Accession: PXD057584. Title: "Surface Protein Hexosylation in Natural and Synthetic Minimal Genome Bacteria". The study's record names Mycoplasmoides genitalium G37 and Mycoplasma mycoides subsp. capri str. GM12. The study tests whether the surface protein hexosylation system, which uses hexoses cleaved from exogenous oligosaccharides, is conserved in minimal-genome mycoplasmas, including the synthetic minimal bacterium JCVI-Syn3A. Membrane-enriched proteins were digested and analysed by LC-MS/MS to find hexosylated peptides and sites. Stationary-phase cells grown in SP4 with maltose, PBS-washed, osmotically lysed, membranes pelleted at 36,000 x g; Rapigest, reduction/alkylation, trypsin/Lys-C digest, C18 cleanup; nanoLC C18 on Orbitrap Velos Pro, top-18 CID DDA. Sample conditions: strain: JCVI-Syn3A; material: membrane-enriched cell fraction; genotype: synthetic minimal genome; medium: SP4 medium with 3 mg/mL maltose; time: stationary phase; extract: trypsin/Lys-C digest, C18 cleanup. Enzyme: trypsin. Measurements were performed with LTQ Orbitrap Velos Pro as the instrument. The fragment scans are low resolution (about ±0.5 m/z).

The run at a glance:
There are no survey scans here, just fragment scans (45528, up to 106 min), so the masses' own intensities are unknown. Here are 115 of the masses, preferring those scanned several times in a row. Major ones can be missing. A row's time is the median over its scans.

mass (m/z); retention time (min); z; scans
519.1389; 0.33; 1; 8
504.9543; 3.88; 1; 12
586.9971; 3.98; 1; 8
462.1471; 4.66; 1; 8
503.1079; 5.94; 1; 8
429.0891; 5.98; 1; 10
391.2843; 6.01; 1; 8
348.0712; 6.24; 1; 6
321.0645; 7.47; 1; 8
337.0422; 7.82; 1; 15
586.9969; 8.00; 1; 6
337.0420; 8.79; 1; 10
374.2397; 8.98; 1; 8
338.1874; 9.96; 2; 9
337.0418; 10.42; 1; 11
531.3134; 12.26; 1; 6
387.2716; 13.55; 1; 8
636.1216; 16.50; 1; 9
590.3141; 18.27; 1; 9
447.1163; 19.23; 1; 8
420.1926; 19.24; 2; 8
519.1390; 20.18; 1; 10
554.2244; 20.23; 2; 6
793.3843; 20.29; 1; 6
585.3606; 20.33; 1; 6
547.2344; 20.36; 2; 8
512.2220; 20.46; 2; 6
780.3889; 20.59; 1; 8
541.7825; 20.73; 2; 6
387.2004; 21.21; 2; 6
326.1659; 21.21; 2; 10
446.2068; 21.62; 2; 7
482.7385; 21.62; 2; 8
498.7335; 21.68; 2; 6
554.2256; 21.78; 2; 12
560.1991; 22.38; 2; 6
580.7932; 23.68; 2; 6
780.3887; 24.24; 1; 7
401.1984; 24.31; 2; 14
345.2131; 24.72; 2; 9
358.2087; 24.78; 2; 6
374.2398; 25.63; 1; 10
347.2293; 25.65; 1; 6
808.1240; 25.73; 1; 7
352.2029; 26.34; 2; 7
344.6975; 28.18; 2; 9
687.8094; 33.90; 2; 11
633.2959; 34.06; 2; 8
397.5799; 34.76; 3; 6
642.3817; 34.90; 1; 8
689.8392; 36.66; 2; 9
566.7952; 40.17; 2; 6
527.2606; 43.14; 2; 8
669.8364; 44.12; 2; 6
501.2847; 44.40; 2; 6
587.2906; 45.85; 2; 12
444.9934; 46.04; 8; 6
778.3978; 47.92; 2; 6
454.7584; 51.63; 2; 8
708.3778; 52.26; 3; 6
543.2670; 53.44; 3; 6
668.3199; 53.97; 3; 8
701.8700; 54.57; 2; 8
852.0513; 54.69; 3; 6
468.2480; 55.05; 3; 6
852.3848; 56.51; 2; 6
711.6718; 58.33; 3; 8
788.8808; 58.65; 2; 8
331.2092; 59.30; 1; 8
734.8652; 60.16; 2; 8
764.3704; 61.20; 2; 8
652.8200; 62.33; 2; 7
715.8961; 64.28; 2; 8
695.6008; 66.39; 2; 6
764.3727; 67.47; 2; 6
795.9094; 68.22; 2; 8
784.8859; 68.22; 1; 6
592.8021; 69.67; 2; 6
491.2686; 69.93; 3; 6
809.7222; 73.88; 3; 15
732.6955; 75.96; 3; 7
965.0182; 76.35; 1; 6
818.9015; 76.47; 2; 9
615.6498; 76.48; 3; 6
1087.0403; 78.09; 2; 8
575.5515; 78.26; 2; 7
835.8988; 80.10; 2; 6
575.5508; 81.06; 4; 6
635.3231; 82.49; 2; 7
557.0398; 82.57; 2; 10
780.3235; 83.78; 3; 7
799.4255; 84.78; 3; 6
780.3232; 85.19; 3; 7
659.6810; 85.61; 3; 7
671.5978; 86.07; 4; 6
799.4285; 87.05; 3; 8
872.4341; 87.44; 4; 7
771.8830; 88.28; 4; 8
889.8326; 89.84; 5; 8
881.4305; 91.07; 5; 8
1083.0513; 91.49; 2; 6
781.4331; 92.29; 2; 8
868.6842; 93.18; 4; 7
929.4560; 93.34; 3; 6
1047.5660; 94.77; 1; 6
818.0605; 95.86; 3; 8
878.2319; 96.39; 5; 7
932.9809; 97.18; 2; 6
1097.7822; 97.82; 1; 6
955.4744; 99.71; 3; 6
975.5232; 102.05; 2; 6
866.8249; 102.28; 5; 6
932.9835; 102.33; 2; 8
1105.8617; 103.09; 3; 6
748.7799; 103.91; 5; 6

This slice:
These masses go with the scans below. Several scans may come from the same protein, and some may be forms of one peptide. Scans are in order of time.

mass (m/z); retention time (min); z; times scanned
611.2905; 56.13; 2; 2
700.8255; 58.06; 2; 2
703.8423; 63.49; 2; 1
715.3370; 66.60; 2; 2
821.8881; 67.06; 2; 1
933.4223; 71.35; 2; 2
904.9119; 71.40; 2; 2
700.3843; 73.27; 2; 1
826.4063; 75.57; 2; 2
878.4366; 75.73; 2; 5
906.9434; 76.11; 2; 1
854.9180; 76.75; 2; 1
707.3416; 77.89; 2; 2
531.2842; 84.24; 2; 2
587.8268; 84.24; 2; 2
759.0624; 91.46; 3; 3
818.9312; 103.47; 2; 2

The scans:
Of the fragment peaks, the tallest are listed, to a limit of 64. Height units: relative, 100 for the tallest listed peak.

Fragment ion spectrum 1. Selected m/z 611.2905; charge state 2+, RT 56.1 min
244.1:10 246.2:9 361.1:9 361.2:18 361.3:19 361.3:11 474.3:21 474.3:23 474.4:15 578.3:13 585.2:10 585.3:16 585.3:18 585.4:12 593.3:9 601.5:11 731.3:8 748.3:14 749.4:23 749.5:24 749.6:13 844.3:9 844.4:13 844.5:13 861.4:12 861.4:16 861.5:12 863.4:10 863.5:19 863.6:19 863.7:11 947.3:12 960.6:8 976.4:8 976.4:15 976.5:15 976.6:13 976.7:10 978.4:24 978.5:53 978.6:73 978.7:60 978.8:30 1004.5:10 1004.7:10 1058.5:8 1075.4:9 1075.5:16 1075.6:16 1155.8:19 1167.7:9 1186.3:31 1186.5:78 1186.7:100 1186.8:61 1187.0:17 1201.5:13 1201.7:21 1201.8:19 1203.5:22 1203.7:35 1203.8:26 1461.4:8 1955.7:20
Marked peaks:
ion	m/z
y2	246.2
y3	361.3
y4	474.3
y6	749.5
y7	863.5
y8	978.6
b2	244.1
b6	748.3
b7	861.4
b8	976.5
b9	1075.5
y5-NH3	585.3
y8-H2O	960.6
b6-NH3	731.3
b7-NH3	844.4
b9-NH3	1058.5
Proposed sequence: DQDNFQLDVK
Estimated confidence: highly likely, 90%

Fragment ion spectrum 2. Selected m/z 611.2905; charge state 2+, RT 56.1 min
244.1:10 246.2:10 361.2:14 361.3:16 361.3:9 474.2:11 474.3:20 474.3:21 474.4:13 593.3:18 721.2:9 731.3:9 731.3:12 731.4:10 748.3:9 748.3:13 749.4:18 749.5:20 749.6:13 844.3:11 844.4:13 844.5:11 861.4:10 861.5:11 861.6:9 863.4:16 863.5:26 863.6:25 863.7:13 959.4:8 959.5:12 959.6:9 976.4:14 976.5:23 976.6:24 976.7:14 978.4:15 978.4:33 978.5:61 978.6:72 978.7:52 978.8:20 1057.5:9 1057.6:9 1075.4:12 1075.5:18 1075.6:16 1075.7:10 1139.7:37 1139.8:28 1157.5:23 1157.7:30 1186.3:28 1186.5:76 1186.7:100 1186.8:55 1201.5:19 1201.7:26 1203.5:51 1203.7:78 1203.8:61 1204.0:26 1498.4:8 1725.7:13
Same precursor as scan 1 and at about the same time. Shared peaks include that scan's b8, b9, y2, y3, y4, y6, y7 and y8.
Marked peaks:
ion	m/z
y2	246.2
y3	361.3
y4	474.3
y6	749.5
y7	863.5
y8	978.6
b2	244.1
b6	748.3
b7	861.5
b8	976.6
b9	1075.5
b6-NH3	731.3
b7-NH3	844.4
b8-NH3	959.5
b9-H2O	1057.6
Proposed sequence: DQDNFQLDVK
Estimated confidence: highly likely, 90%

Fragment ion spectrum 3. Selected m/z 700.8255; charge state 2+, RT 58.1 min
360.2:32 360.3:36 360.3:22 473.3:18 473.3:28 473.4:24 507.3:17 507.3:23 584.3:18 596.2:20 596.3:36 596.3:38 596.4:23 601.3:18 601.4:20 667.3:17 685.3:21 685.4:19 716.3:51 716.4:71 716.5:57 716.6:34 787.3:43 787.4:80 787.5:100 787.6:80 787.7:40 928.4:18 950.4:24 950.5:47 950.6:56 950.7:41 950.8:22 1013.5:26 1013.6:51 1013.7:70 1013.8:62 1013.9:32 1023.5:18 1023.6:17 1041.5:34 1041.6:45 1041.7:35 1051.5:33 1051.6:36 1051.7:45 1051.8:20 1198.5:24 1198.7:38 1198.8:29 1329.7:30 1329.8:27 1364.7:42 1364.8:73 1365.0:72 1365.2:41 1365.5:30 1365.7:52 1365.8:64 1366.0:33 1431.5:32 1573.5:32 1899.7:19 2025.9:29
Marked peaks:
ion	m/z
y3	360.3
y4	473.3
y5	601.4
y6	716.4
y7	787.5
y8	950.6
y9	1051.7
y10	1198.7
b6	685.3
b8	928.4
b9	1041.6
y5-NH3	584.3
b5-H2O	596.3
b6-H2O	667.3
b9-H2O	1023.5
a9	1013.5
Proposed sequence: DSFTYADQLGQR
Estimated confidence: highly likely, 90%

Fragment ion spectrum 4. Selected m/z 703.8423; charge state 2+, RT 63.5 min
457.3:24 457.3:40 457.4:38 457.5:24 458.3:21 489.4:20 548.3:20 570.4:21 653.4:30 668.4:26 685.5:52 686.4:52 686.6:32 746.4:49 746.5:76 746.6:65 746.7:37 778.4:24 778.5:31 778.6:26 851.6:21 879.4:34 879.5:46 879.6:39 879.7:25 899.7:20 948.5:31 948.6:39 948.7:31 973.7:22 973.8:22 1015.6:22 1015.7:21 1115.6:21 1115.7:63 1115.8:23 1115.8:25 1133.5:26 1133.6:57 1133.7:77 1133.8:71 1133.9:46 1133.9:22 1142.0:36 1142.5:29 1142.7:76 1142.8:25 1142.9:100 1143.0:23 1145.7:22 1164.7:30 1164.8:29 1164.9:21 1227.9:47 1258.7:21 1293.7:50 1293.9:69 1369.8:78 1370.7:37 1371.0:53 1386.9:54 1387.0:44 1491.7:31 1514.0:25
Marked peaks:
ion	m/z
y4	489.4
y7	746.5
y9	973.7
y10	1133.7
y11	1293.9
b4	548.3
b10	1145.7
y10-H2O	1115.8
b9-NH3	1015.6
Proposed sequence: IC[+57.0215]C[+57.0215]NLGSLNIDK
Estimated confidence: more likely than not, 80%
Not ruled out: something else [less likely, 20%]

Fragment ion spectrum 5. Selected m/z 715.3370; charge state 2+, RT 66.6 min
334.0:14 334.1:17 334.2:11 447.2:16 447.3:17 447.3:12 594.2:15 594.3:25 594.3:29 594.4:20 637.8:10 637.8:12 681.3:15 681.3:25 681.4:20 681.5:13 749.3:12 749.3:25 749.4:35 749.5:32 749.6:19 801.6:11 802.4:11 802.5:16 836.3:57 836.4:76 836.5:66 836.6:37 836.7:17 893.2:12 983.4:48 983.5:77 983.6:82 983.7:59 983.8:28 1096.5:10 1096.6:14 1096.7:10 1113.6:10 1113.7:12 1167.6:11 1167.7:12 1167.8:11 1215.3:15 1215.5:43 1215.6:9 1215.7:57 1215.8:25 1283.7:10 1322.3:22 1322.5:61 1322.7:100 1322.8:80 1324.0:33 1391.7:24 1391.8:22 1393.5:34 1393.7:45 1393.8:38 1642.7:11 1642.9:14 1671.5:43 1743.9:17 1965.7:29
Marked peaks:
ion	m/z
y6	749.4
y7	836.4
y8	983.6
y9	1096.6
y10	1167.7
b3	334.1
b4	447.3
b5	594.3
b6	681.3
b11	1283.7
Proposed sequence: DM[+15.9949]ALFSPYDVQK
Estimated confidence: highly likely, 90%

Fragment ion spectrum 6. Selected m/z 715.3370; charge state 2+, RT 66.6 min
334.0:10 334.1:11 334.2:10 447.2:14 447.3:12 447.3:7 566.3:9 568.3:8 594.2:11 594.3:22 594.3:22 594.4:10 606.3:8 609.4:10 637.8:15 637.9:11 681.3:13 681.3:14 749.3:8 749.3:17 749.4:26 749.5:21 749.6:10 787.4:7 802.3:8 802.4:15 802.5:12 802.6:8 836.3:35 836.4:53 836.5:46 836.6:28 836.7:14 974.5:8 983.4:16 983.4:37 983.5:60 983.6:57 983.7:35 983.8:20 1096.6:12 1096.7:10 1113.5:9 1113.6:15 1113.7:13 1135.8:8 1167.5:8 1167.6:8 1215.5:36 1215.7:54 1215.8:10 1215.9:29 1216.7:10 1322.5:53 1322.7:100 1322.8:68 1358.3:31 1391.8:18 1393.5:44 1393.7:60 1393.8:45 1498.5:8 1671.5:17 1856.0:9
Same precursor as scan 5 and at about the same time. Shared peaks include scan 5's b4, b5, b6, y6, y7, y8, y9 and y10.
Marked peaks:
ion	m/z
y6	749.4
y7	836.4
y8	983.5
y9	1096.6
y10	1167.6
b3	334.1
b4	447.2
b5	594.3
b6	681.3
a5	566.3
Proposed sequence: DM[+15.9949]ALFSPYDVQK
Estimated confidence: highly likely, 90%

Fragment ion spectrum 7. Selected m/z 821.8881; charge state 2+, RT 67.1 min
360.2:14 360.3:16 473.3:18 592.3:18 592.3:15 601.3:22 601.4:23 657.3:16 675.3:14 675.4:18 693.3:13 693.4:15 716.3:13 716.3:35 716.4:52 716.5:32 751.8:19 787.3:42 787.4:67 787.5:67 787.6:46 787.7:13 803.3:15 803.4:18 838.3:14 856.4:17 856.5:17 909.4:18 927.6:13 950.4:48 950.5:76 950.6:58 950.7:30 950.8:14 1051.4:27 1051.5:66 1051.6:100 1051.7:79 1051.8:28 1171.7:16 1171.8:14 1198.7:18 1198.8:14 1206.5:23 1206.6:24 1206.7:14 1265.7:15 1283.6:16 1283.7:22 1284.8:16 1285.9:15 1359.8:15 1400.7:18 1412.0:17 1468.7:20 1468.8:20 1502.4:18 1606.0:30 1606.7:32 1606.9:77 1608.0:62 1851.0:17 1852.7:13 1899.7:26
Against scan 3, this peptide measures about 242.13 Da heavier. Shared peaks include that scan's y3, y4, y5, y6, y7, y8, y9 and y10. Shifted by that mass: scan 3's b6 to 927.6 (b8 here), b9 to 1283.7 (b11 here).
Marked peaks:
ion	m/z
y3	360.3
y4	473.3
y5	601.4
y6	716.4
y7	787.4
y8	950.5
y9	1051.6
y10	1198.7
y12	1400.7
b5	592.3
b6	693.4
b7	856.5
b8	927.6
b11	1283.7
b13	1468.7
b6-H2O	675.4
b7-H2O	838.3
b8-H2O	909.4
b11-H2O	1265.7
b11 iso1	1284.8
Proposed sequence: LEDSFTYADQLGQR
Estimated confidence: almost certain, 99%

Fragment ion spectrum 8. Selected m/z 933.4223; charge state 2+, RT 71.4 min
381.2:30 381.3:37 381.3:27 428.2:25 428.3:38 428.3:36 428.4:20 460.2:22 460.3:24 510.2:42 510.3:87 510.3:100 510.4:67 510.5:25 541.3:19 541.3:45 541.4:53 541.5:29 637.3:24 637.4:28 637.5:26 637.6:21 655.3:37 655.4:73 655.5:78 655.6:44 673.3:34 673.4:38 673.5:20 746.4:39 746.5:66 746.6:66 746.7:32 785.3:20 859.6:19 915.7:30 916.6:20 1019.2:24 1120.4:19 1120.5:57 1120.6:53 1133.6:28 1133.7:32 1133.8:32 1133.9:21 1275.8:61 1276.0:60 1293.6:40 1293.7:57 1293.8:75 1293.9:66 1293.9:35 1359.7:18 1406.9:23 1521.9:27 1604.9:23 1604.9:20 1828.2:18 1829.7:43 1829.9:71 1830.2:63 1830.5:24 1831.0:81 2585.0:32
Marked peaks:
ion	m/z
y7	746.5
y8	859.6
y10	1133.8
y11	1293.8
y12	1406.9
y13	1521.9
b4	460.3
b9	1120.5
b14	1604.9
b12-H2O	1359.7
Proposed sequence: [+57.0215]-TGEDIC[+57.0215]C[+57.0215]NLGSLNIDK
Estimated confidence: less likely, 30%
Not ruled out: something else [more likely than not, 70%]

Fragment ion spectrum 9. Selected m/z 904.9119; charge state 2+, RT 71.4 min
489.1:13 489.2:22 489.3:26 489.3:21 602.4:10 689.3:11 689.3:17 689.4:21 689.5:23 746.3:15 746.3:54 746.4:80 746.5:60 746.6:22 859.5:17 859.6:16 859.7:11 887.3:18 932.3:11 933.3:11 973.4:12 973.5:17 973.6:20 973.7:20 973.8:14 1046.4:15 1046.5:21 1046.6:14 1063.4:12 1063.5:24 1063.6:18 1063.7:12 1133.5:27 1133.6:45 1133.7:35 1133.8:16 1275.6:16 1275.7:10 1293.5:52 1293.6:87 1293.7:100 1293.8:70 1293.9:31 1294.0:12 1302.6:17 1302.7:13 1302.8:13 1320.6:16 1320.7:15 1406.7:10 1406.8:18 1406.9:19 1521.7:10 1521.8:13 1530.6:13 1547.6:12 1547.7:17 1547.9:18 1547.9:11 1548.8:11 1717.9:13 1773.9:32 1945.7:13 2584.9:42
Marked peaks:
ion	m/z
y4	489.3
y5	602.4
y6	689.5
y7	746.4
y8	859.5
y9	973.6
y10	1133.6
y11	1293.7
y12	1406.9
y13	1521.8
b9	1063.5
b12	1320.6
b14	1547.9
y11-H2O	1275.6
b8-H2O	932.3
b8-NH3	933.3
b9-NH3	1046.5
b12-H2O	1302.6
b14-NH3	1530.6
Proposed sequence: TGEDIC[+57.0215]C[+57.0215]NLGSLNIDK
Estimated confidence: almost certain, 99%

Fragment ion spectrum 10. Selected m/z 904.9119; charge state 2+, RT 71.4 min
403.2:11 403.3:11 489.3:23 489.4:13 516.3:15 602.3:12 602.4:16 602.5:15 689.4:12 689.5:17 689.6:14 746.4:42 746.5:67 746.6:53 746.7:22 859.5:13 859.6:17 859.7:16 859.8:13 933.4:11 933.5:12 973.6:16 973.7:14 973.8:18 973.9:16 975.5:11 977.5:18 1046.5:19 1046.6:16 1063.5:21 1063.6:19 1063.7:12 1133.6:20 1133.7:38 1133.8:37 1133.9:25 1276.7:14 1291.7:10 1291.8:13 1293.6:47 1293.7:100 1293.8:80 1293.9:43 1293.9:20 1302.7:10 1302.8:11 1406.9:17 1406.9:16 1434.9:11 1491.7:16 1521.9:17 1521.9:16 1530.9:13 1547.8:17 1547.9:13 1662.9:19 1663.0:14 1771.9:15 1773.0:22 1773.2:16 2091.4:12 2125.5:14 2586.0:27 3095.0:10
The same precursor as scan 9 and at about the same time. Shared peaks include that scan's y6, y7, y8, y9, y10, y11, y12 and y13.
Marked peaks:
ion	m/z
y4	489.3
y5	602.4
y6	689.5
y7	746.5
y8	859.6
y9	973.8
y10	1133.7
y11	1293.7
y12	1406.9
y13	1521.9
b4	403.2
b5	516.3
b9	1063.5
b13	1434.9
b14	1547.8
b15	1662.9
y11-NH3	1276.7
b8-NH3	933.5
b9-NH3	1046.5
b12-H2O	1302.8
b14-NH3	1530.9
Proposed sequence: TGEDIC[+57.0215]C[+57.0215]NLGSLNIDK
Estimated confidence: almost certain, 99%

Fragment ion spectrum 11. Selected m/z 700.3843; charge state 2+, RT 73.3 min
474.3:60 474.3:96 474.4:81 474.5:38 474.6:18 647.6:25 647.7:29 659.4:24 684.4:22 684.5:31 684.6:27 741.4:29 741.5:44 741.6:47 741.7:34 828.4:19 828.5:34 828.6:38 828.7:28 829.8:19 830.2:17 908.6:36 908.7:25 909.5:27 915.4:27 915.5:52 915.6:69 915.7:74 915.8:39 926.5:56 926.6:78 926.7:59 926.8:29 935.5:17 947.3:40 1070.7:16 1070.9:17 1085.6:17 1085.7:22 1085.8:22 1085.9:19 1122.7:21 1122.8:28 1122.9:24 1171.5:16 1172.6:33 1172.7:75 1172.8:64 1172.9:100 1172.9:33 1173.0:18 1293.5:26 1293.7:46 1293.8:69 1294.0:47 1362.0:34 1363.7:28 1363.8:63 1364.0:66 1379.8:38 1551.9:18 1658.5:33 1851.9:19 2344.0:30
Marked peaks:
ion	m/z
y4	474.3
y6	684.5
y7	741.6
y8	828.6
y9	915.7
y11	1085.8
y12	1172.9
b7	659.4
b10	926.6
b12	1122.8
b10-H2O	908.6
Proposed sequence: NISGLSSGPIPVMK
Estimated confidence: highly likely, 90%

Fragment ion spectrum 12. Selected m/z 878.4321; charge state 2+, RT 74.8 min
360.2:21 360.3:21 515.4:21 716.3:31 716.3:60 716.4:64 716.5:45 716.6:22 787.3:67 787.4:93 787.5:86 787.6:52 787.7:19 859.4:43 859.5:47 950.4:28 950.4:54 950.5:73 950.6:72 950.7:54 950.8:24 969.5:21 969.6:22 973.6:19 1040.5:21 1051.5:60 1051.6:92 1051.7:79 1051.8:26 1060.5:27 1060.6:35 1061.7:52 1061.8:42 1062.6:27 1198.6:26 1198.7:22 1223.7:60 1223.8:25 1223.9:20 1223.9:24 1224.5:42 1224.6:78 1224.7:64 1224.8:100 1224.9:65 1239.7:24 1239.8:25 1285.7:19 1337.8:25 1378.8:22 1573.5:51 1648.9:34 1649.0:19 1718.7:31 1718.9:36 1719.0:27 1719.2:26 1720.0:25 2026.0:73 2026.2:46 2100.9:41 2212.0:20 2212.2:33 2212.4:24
Relative to scan 7, the neutral mass is about 113.09 Da heavier. The peaks in common include that scan's y3, y6, y7, y8, y9 and y10. Moved by the same mass: scan 7's b7 to 969.6 (b8 here), b8 to 1040.5 (b9 here).
Marked peaks:
ion	m/z
y3	360.3
y6	716.4
y7	787.4
y8	950.5
y9	1051.6
y10	1198.6
y11	1285.7
b8	969.6
b9	1040.5
b12-H2O	1378.8
Proposed sequence: ILEDSFTYADQLGQR
Estimated confidence: highly likely, 90%

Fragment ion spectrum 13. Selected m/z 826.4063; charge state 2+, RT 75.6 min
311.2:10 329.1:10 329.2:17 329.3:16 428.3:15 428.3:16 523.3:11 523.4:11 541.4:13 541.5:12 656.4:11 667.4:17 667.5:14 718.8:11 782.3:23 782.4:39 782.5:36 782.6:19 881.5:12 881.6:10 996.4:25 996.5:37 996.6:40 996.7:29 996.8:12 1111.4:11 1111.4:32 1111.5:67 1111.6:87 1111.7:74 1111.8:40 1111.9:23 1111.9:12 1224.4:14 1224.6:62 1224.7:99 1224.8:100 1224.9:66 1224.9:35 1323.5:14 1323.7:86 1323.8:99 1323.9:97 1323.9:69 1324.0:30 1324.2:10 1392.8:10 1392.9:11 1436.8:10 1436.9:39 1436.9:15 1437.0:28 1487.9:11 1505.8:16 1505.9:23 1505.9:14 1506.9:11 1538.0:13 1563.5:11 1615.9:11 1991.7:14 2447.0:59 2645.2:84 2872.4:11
Marked peaks:
ion	m/z
y5	667.4
y6	782.4
y7	881.5
y8	996.6
y9	1111.6
y10	1224.8
y11	1323.8
y12	1436.9
y12 2+	718.8
y13	1538.0
b3	329.2
b4	428.3
b5	541.4
b6	656.4
b12	1392.9
b13	1505.9
b3-H2O	311.2
b5-H2O	523.4
b13-H2O	1487.9
Proposed sequence: NTIVLDDVDDEYIK
Estimated confidence: almost certain, 99%

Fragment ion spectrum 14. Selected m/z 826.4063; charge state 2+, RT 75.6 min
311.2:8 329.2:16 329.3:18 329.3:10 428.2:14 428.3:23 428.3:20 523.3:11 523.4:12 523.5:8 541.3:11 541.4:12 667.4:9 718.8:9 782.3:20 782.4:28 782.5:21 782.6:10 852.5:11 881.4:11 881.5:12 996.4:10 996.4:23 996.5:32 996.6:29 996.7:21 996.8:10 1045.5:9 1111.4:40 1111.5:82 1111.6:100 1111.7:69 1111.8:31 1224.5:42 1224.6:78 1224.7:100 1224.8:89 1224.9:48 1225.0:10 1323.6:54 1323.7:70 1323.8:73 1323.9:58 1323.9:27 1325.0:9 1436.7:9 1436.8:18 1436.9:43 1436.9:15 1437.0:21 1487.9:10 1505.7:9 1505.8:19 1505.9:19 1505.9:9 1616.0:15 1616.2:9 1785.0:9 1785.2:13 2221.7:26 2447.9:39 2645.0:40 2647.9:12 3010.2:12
The same precursor as scan 13 and at about the same time. Recurring here: that scan's y6, y7, y8, y9, y10, y11, y12 and y12 2+.
Marked peaks:
ion	m/z
y5	667.4
y6	782.4
y7	881.5
y8	996.5
y9	1111.6
y10	1224.7
y11	1323.8
y12	1436.9
y12 2+	718.8
b3	329.3
b4	428.3
b5	541.4
b13	1505.9
b3-H2O	311.2
b5-H2O	523.4
b8-H2O	852.5
b13-H2O	1487.9
Proposed sequence: NTIVLDDVDDEYIK
Estimated confidence: highly likely, 90%

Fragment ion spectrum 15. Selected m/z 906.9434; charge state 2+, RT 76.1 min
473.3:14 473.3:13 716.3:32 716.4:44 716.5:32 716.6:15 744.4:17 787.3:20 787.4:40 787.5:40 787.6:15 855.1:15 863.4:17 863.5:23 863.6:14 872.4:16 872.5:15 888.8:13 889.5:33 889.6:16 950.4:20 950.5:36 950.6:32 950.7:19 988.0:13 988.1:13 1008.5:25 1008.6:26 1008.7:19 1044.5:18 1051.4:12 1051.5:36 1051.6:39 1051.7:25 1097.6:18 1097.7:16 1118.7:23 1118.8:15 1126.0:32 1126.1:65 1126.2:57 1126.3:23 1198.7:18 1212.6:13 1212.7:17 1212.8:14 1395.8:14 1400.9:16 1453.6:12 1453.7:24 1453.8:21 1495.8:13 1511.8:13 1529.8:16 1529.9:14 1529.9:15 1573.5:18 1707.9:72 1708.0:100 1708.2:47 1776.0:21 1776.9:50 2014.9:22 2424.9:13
Relative to scan 12, the neutral mass is about 57.02 Da heavier. Shared peaks include that scan's y6, y7, y8, y9 and y10. Shifted by that mass: scan 12's b9 to 1097.6.
Marked peaks:
ion	m/z
y4	473.3
y6	716.4
y7	787.5
y8	950.5
y9	1051.6
y10	1198.7
y12	1400.9
y13	1529.8
b7	863.5
b9	1097.6
b10	1212.7
b12	1453.7
y13-H2O	1511.8
b6-H2O	744.4
b8-H2O	1008.6
Proposed sequence: [+57.0215]-ILEDSFTYADQLGQR
Estimated confidence: about even, 60%
Not ruled out: something else [about even, 40%]

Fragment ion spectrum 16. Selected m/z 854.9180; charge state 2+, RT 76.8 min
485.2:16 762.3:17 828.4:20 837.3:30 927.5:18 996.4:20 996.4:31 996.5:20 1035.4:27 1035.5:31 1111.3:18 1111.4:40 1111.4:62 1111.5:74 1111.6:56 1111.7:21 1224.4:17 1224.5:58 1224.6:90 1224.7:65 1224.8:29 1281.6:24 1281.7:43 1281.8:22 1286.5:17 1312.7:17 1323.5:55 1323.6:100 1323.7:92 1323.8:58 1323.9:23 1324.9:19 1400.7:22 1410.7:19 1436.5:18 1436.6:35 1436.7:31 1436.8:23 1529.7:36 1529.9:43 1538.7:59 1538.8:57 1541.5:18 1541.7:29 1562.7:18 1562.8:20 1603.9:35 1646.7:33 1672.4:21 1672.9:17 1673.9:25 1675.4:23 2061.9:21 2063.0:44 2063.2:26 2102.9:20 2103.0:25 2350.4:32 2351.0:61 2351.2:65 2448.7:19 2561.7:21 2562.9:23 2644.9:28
Marked peaks:
ion	m/z
y8	996.4
y9	1111.5
y10	1224.6
y11	1323.6
y12	1436.6
b4	485.2
b7	828.4
b8	927.5
b11	1286.5
b13	1562.8
Proposed sequence: [+57.0215]-NTIVLDDVDDEYIK
Estimated confidence: less likely, 35%
Not ruled out: something else [more likely than not, 65%]

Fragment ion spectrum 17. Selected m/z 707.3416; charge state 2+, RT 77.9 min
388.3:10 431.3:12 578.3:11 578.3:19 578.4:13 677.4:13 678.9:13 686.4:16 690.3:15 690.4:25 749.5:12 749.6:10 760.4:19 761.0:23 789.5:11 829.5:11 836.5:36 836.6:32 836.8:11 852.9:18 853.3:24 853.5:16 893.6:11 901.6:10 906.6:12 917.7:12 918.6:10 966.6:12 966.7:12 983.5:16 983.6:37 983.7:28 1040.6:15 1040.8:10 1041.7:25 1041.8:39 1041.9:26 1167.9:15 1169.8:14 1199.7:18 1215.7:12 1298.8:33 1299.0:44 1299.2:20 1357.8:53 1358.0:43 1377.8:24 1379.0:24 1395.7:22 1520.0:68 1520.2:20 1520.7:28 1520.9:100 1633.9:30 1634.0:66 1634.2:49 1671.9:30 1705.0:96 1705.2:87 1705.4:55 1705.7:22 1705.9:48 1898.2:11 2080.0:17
Relative to scan 5, the neutral mass is about 15.99 Da lighter. The peaks in common include scan 5's y6, y7, y8 and y10. Moved by the same mass: scan 5's b4 to 431.3, b5 to 578.3.
Marked peaks:
ion	m/z
y6	749.5
y7	836.5
y8	983.6
y10	1167.9
y11	1299.0
b4	431.3
b5	578.3
b9	1040.6
y8-NH3	966.7
Proposed sequence: DMALFSPYDVQK
Estimated confidence: highly likely, 90%

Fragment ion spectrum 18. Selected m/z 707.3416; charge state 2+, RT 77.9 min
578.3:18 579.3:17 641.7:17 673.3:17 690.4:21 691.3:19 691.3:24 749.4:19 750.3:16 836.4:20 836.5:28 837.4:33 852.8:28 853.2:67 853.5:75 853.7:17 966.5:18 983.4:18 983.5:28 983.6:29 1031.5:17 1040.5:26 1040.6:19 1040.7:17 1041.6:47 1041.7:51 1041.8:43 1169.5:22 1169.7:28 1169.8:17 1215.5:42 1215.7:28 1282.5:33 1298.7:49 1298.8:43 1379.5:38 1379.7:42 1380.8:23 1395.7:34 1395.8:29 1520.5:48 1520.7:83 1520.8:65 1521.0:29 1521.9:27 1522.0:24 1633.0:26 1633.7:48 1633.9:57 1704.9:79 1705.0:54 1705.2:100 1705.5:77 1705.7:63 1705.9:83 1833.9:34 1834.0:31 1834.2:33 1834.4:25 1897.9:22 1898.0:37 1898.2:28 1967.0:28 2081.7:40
The same precursor as scan 17 and at about the same time. Shared peaks include that scan's b5, b9, y6, y7, y8 and y11.
Marked peaks:
ion	m/z
y6	749.4
y7	836.5
y8	983.6
y11	1298.7
b5	578.3
b9	1040.5
y8-NH3	966.5
Proposed sequence: DMALFSPYDVQK
Estimated confidence: highly likely, 90%

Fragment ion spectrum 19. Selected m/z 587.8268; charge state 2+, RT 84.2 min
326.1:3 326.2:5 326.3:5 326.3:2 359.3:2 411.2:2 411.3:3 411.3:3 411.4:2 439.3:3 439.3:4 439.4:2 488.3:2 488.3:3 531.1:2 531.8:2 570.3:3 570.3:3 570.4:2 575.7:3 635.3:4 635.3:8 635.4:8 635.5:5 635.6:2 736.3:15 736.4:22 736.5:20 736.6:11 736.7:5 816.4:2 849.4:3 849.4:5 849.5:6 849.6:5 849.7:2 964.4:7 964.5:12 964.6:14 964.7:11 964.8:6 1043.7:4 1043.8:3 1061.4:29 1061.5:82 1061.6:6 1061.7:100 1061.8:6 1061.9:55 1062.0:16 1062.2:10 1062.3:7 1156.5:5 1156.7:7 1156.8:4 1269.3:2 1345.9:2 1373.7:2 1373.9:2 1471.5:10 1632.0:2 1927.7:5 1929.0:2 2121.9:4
Marked peaks:
ion	m/z
y3	359.3
y4	488.3
y5	635.4
y6	736.4
y7	849.5
y8	964.6
y9	1061.7
b3	326.2
b4	439.3
b7	816.4
y9-H2O	1043.7
a4	411.3
Proposed sequence: IPDITFELAR
Estimated confidence: almost certain, 99%

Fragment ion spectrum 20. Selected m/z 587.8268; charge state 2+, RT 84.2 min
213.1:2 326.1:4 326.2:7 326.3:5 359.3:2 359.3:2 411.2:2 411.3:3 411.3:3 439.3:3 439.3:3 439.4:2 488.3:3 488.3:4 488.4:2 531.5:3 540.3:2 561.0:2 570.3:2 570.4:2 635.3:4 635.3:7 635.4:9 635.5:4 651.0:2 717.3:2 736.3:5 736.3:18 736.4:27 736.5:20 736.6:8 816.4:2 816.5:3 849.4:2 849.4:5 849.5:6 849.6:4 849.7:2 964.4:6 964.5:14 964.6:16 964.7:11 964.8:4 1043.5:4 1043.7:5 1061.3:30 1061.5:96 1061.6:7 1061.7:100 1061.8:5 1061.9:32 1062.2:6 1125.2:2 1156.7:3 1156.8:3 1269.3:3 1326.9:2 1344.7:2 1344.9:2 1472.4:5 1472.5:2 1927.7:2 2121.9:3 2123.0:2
Same precursor as scan 19 and at about the same time. The peaks in common include scan 19's b7, y3, y4, y5, y6, y7, y8 and y9.
Marked peaks:
ion	m/z
y3	359.3
y4	488.3
y5	635.4
y6	736.4
y7	849.5
y8	964.6
y9	1061.7
y9 2+	531.5
b3	326.2
b4	439.3
b5	540.3
b7	816.5
y9-H2O	1043.7
a4	411.3
Proposed sequence: IPDITFELAR
Estimated confidence: almost certain, 99%

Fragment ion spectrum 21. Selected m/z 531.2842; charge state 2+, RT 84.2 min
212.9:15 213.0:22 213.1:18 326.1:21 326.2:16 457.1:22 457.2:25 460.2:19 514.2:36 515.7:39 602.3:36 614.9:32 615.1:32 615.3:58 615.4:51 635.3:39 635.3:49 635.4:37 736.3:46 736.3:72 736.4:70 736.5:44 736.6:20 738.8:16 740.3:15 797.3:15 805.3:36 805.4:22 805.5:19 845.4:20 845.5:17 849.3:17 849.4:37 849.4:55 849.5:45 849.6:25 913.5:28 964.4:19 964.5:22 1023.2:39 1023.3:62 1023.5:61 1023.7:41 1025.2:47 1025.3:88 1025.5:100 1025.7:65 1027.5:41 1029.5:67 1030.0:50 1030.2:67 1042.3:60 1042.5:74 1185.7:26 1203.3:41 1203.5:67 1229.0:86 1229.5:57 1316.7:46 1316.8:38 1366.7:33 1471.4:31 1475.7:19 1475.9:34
Relative to scan 19, the neutral mass is about 113.09 Da lighter. Recurring here: that scan's y5, y6, y7 and y8. Shifted by that mass: scan 19's b3 to 213.0 (b2 here), b4 to 326.1 (b3 here).
Marked peaks:
ion	m/z
y5	635.3
y6	736.3
y7	849.4
y8	964.5
b2	213.0
b3	326.1
Proposed sequence: PDITFELAR
Estimated confidence: more likely than not, 65%
Not ruled out: something else [less likely, 35%]

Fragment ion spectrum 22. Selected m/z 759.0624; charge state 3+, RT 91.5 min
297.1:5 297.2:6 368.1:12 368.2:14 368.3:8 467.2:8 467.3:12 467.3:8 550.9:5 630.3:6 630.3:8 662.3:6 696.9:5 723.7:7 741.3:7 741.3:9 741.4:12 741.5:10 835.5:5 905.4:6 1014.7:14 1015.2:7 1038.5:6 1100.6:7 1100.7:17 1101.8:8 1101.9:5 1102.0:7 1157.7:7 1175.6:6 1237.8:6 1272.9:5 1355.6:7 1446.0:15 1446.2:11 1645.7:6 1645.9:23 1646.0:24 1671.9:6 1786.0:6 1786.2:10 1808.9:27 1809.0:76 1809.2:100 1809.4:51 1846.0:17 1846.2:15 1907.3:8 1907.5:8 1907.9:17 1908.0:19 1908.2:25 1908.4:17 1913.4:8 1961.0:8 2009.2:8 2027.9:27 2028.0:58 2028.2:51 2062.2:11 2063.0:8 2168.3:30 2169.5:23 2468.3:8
Marked peaks:
ion	m/z
y6	662.3
y10	1100.7
y10 2+	550.9
y11	1237.8
y13	1446.0
y13 2+	723.7
y15	1646.0
y16	1809.2
y16 2+	905.4
y17	1908.2
b4	297.2
b5	368.2
b6	467.3
b7	630.3
b11	1038.5
b12	1175.6
b13	1272.9
b20	2028.0
b20 2+	1014.7
y18-H2O	1961.0
b12-H2O	1157.7
y10 iso1	1101.8
Proposed sequence: [-17.0265]-QGAGAVYISAHHPDIISVLDTK
Estimated confidence: almost certain, 99%

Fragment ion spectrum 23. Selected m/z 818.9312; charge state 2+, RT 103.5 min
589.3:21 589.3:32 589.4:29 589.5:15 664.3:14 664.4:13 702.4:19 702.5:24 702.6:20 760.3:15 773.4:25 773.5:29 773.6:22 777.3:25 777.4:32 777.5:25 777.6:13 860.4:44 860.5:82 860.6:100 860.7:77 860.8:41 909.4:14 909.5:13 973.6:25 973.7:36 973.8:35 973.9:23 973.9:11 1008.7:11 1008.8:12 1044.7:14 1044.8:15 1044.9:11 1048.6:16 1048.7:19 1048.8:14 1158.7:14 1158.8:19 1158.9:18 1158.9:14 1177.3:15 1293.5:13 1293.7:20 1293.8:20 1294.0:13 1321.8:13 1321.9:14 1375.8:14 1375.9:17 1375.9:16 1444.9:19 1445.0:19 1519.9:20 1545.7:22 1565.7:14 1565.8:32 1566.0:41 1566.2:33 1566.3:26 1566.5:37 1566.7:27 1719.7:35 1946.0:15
Marked peaks:
ion	m/z
y5	589.3
y6	702.5
y7	773.5
y8	860.6
y9	973.7
y10	1044.8
y11	1158.8
y12	1321.9
b6	664.3
b7	777.4
b10	1048.7
b13	1375.9
b7-NH3	760.3
b14-H2O	1444.9
Proposed sequence: DSIYNAISALDIVSR
Estimated confidence: almost certain, 99%

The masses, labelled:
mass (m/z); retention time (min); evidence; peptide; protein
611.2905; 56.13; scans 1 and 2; DQDNFQLDVK; Ribonucleoside-diphosphate reductase (A0AAE2EI24)
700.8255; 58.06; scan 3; DSFTYADQLGQR; Ribonucleoside-diphosphate reductase (A0AAE2EI24)
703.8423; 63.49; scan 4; IC[+57.0215]C[+57.0215]NLGSLNIDK (uncertain); Ribonucleoside-diphosphate reductase (A0AAE2EI24), if the peptide is right
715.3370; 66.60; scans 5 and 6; DM[+15.9949]ALFSPYDVQK; Ribonucleoside-diphosphate reductase (A0AAE2EI24)
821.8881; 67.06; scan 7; LEDSFTYADQLGQR; Ribonucleoside-diphosphate reductase (A0AAE2EI24)
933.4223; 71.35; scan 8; [+57.0215]-TGEDIC[+57.0215]C[+57.0215]NLGSLNIDK (only a guess); Ribonucleoside-diphosphate reductase (A0AAE2EI24), if the peptide is right
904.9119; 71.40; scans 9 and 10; TGEDIC[+57.0215]C[+57.0215]NLGSLNIDK; Ribonucleoside-diphosphate reductase (A0AAE2EI24)
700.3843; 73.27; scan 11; NISGLSSGPIPVMK; Ribonucleoside-diphosphate reductase (A0AAE2EI24)
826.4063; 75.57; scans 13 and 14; NTIVLDDVDDEYIK; Ribonucleoside-diphosphate reductase (A0AAE2EI24)
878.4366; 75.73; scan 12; ILEDSFTYADQLGQR; Ribonucleoside-diphosphate reductase (A0AAE2EI24)
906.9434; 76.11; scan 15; [+57.0215]-ILEDSFTYADQLGQR (uncertain); Ribonucleoside-diphosphate reductase (A0AAE2EI24), if the peptide is right
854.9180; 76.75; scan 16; [+57.0215]-NTIVLDDVDDEYIK (only a guess); Ribonucleoside-diphosphate reductase (A0AAE2EI24), if the peptide is right
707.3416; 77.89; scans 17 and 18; DMALFSPYDVQK; Ribonucleoside-diphosphate reductase (A0AAE2EI24)
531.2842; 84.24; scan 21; PDITFELAR (uncertain); Ribonucleoside-diphosphate reductase (A0AAE2EI24), if the peptide is right
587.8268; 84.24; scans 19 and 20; IPDITFELAR; Ribonucleoside-diphosphate reductase (A0AAE2EI24)
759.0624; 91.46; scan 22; [-17.0265]-QGAGAVYISAHHPDIISVLDTK; Ribonucleoside-diphosphate reductase (A0AAE2EI24)
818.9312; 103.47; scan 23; DSIYNAISALDIVSR; Ribonucleoside-diphosphate reductase (A0AAE2EI24)

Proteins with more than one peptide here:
- Scans 1, 2, 3, 5, 6, 7, 9, 10, 11, 12, 13, 14, 17, 18, 19, 20, 22 and 23: 11 peptides of Ribonucleoside-diphosphate reductase (TS59_0936, A0AAE2EI24, Mycoplasma mycoides). These scans cover residues 6-19, 30-39, 223-273, 292-301, 305-316, 411-426 and 436-450 of its 720 residues. Scans 4, 8, 15, 16 and 21 may belong here too.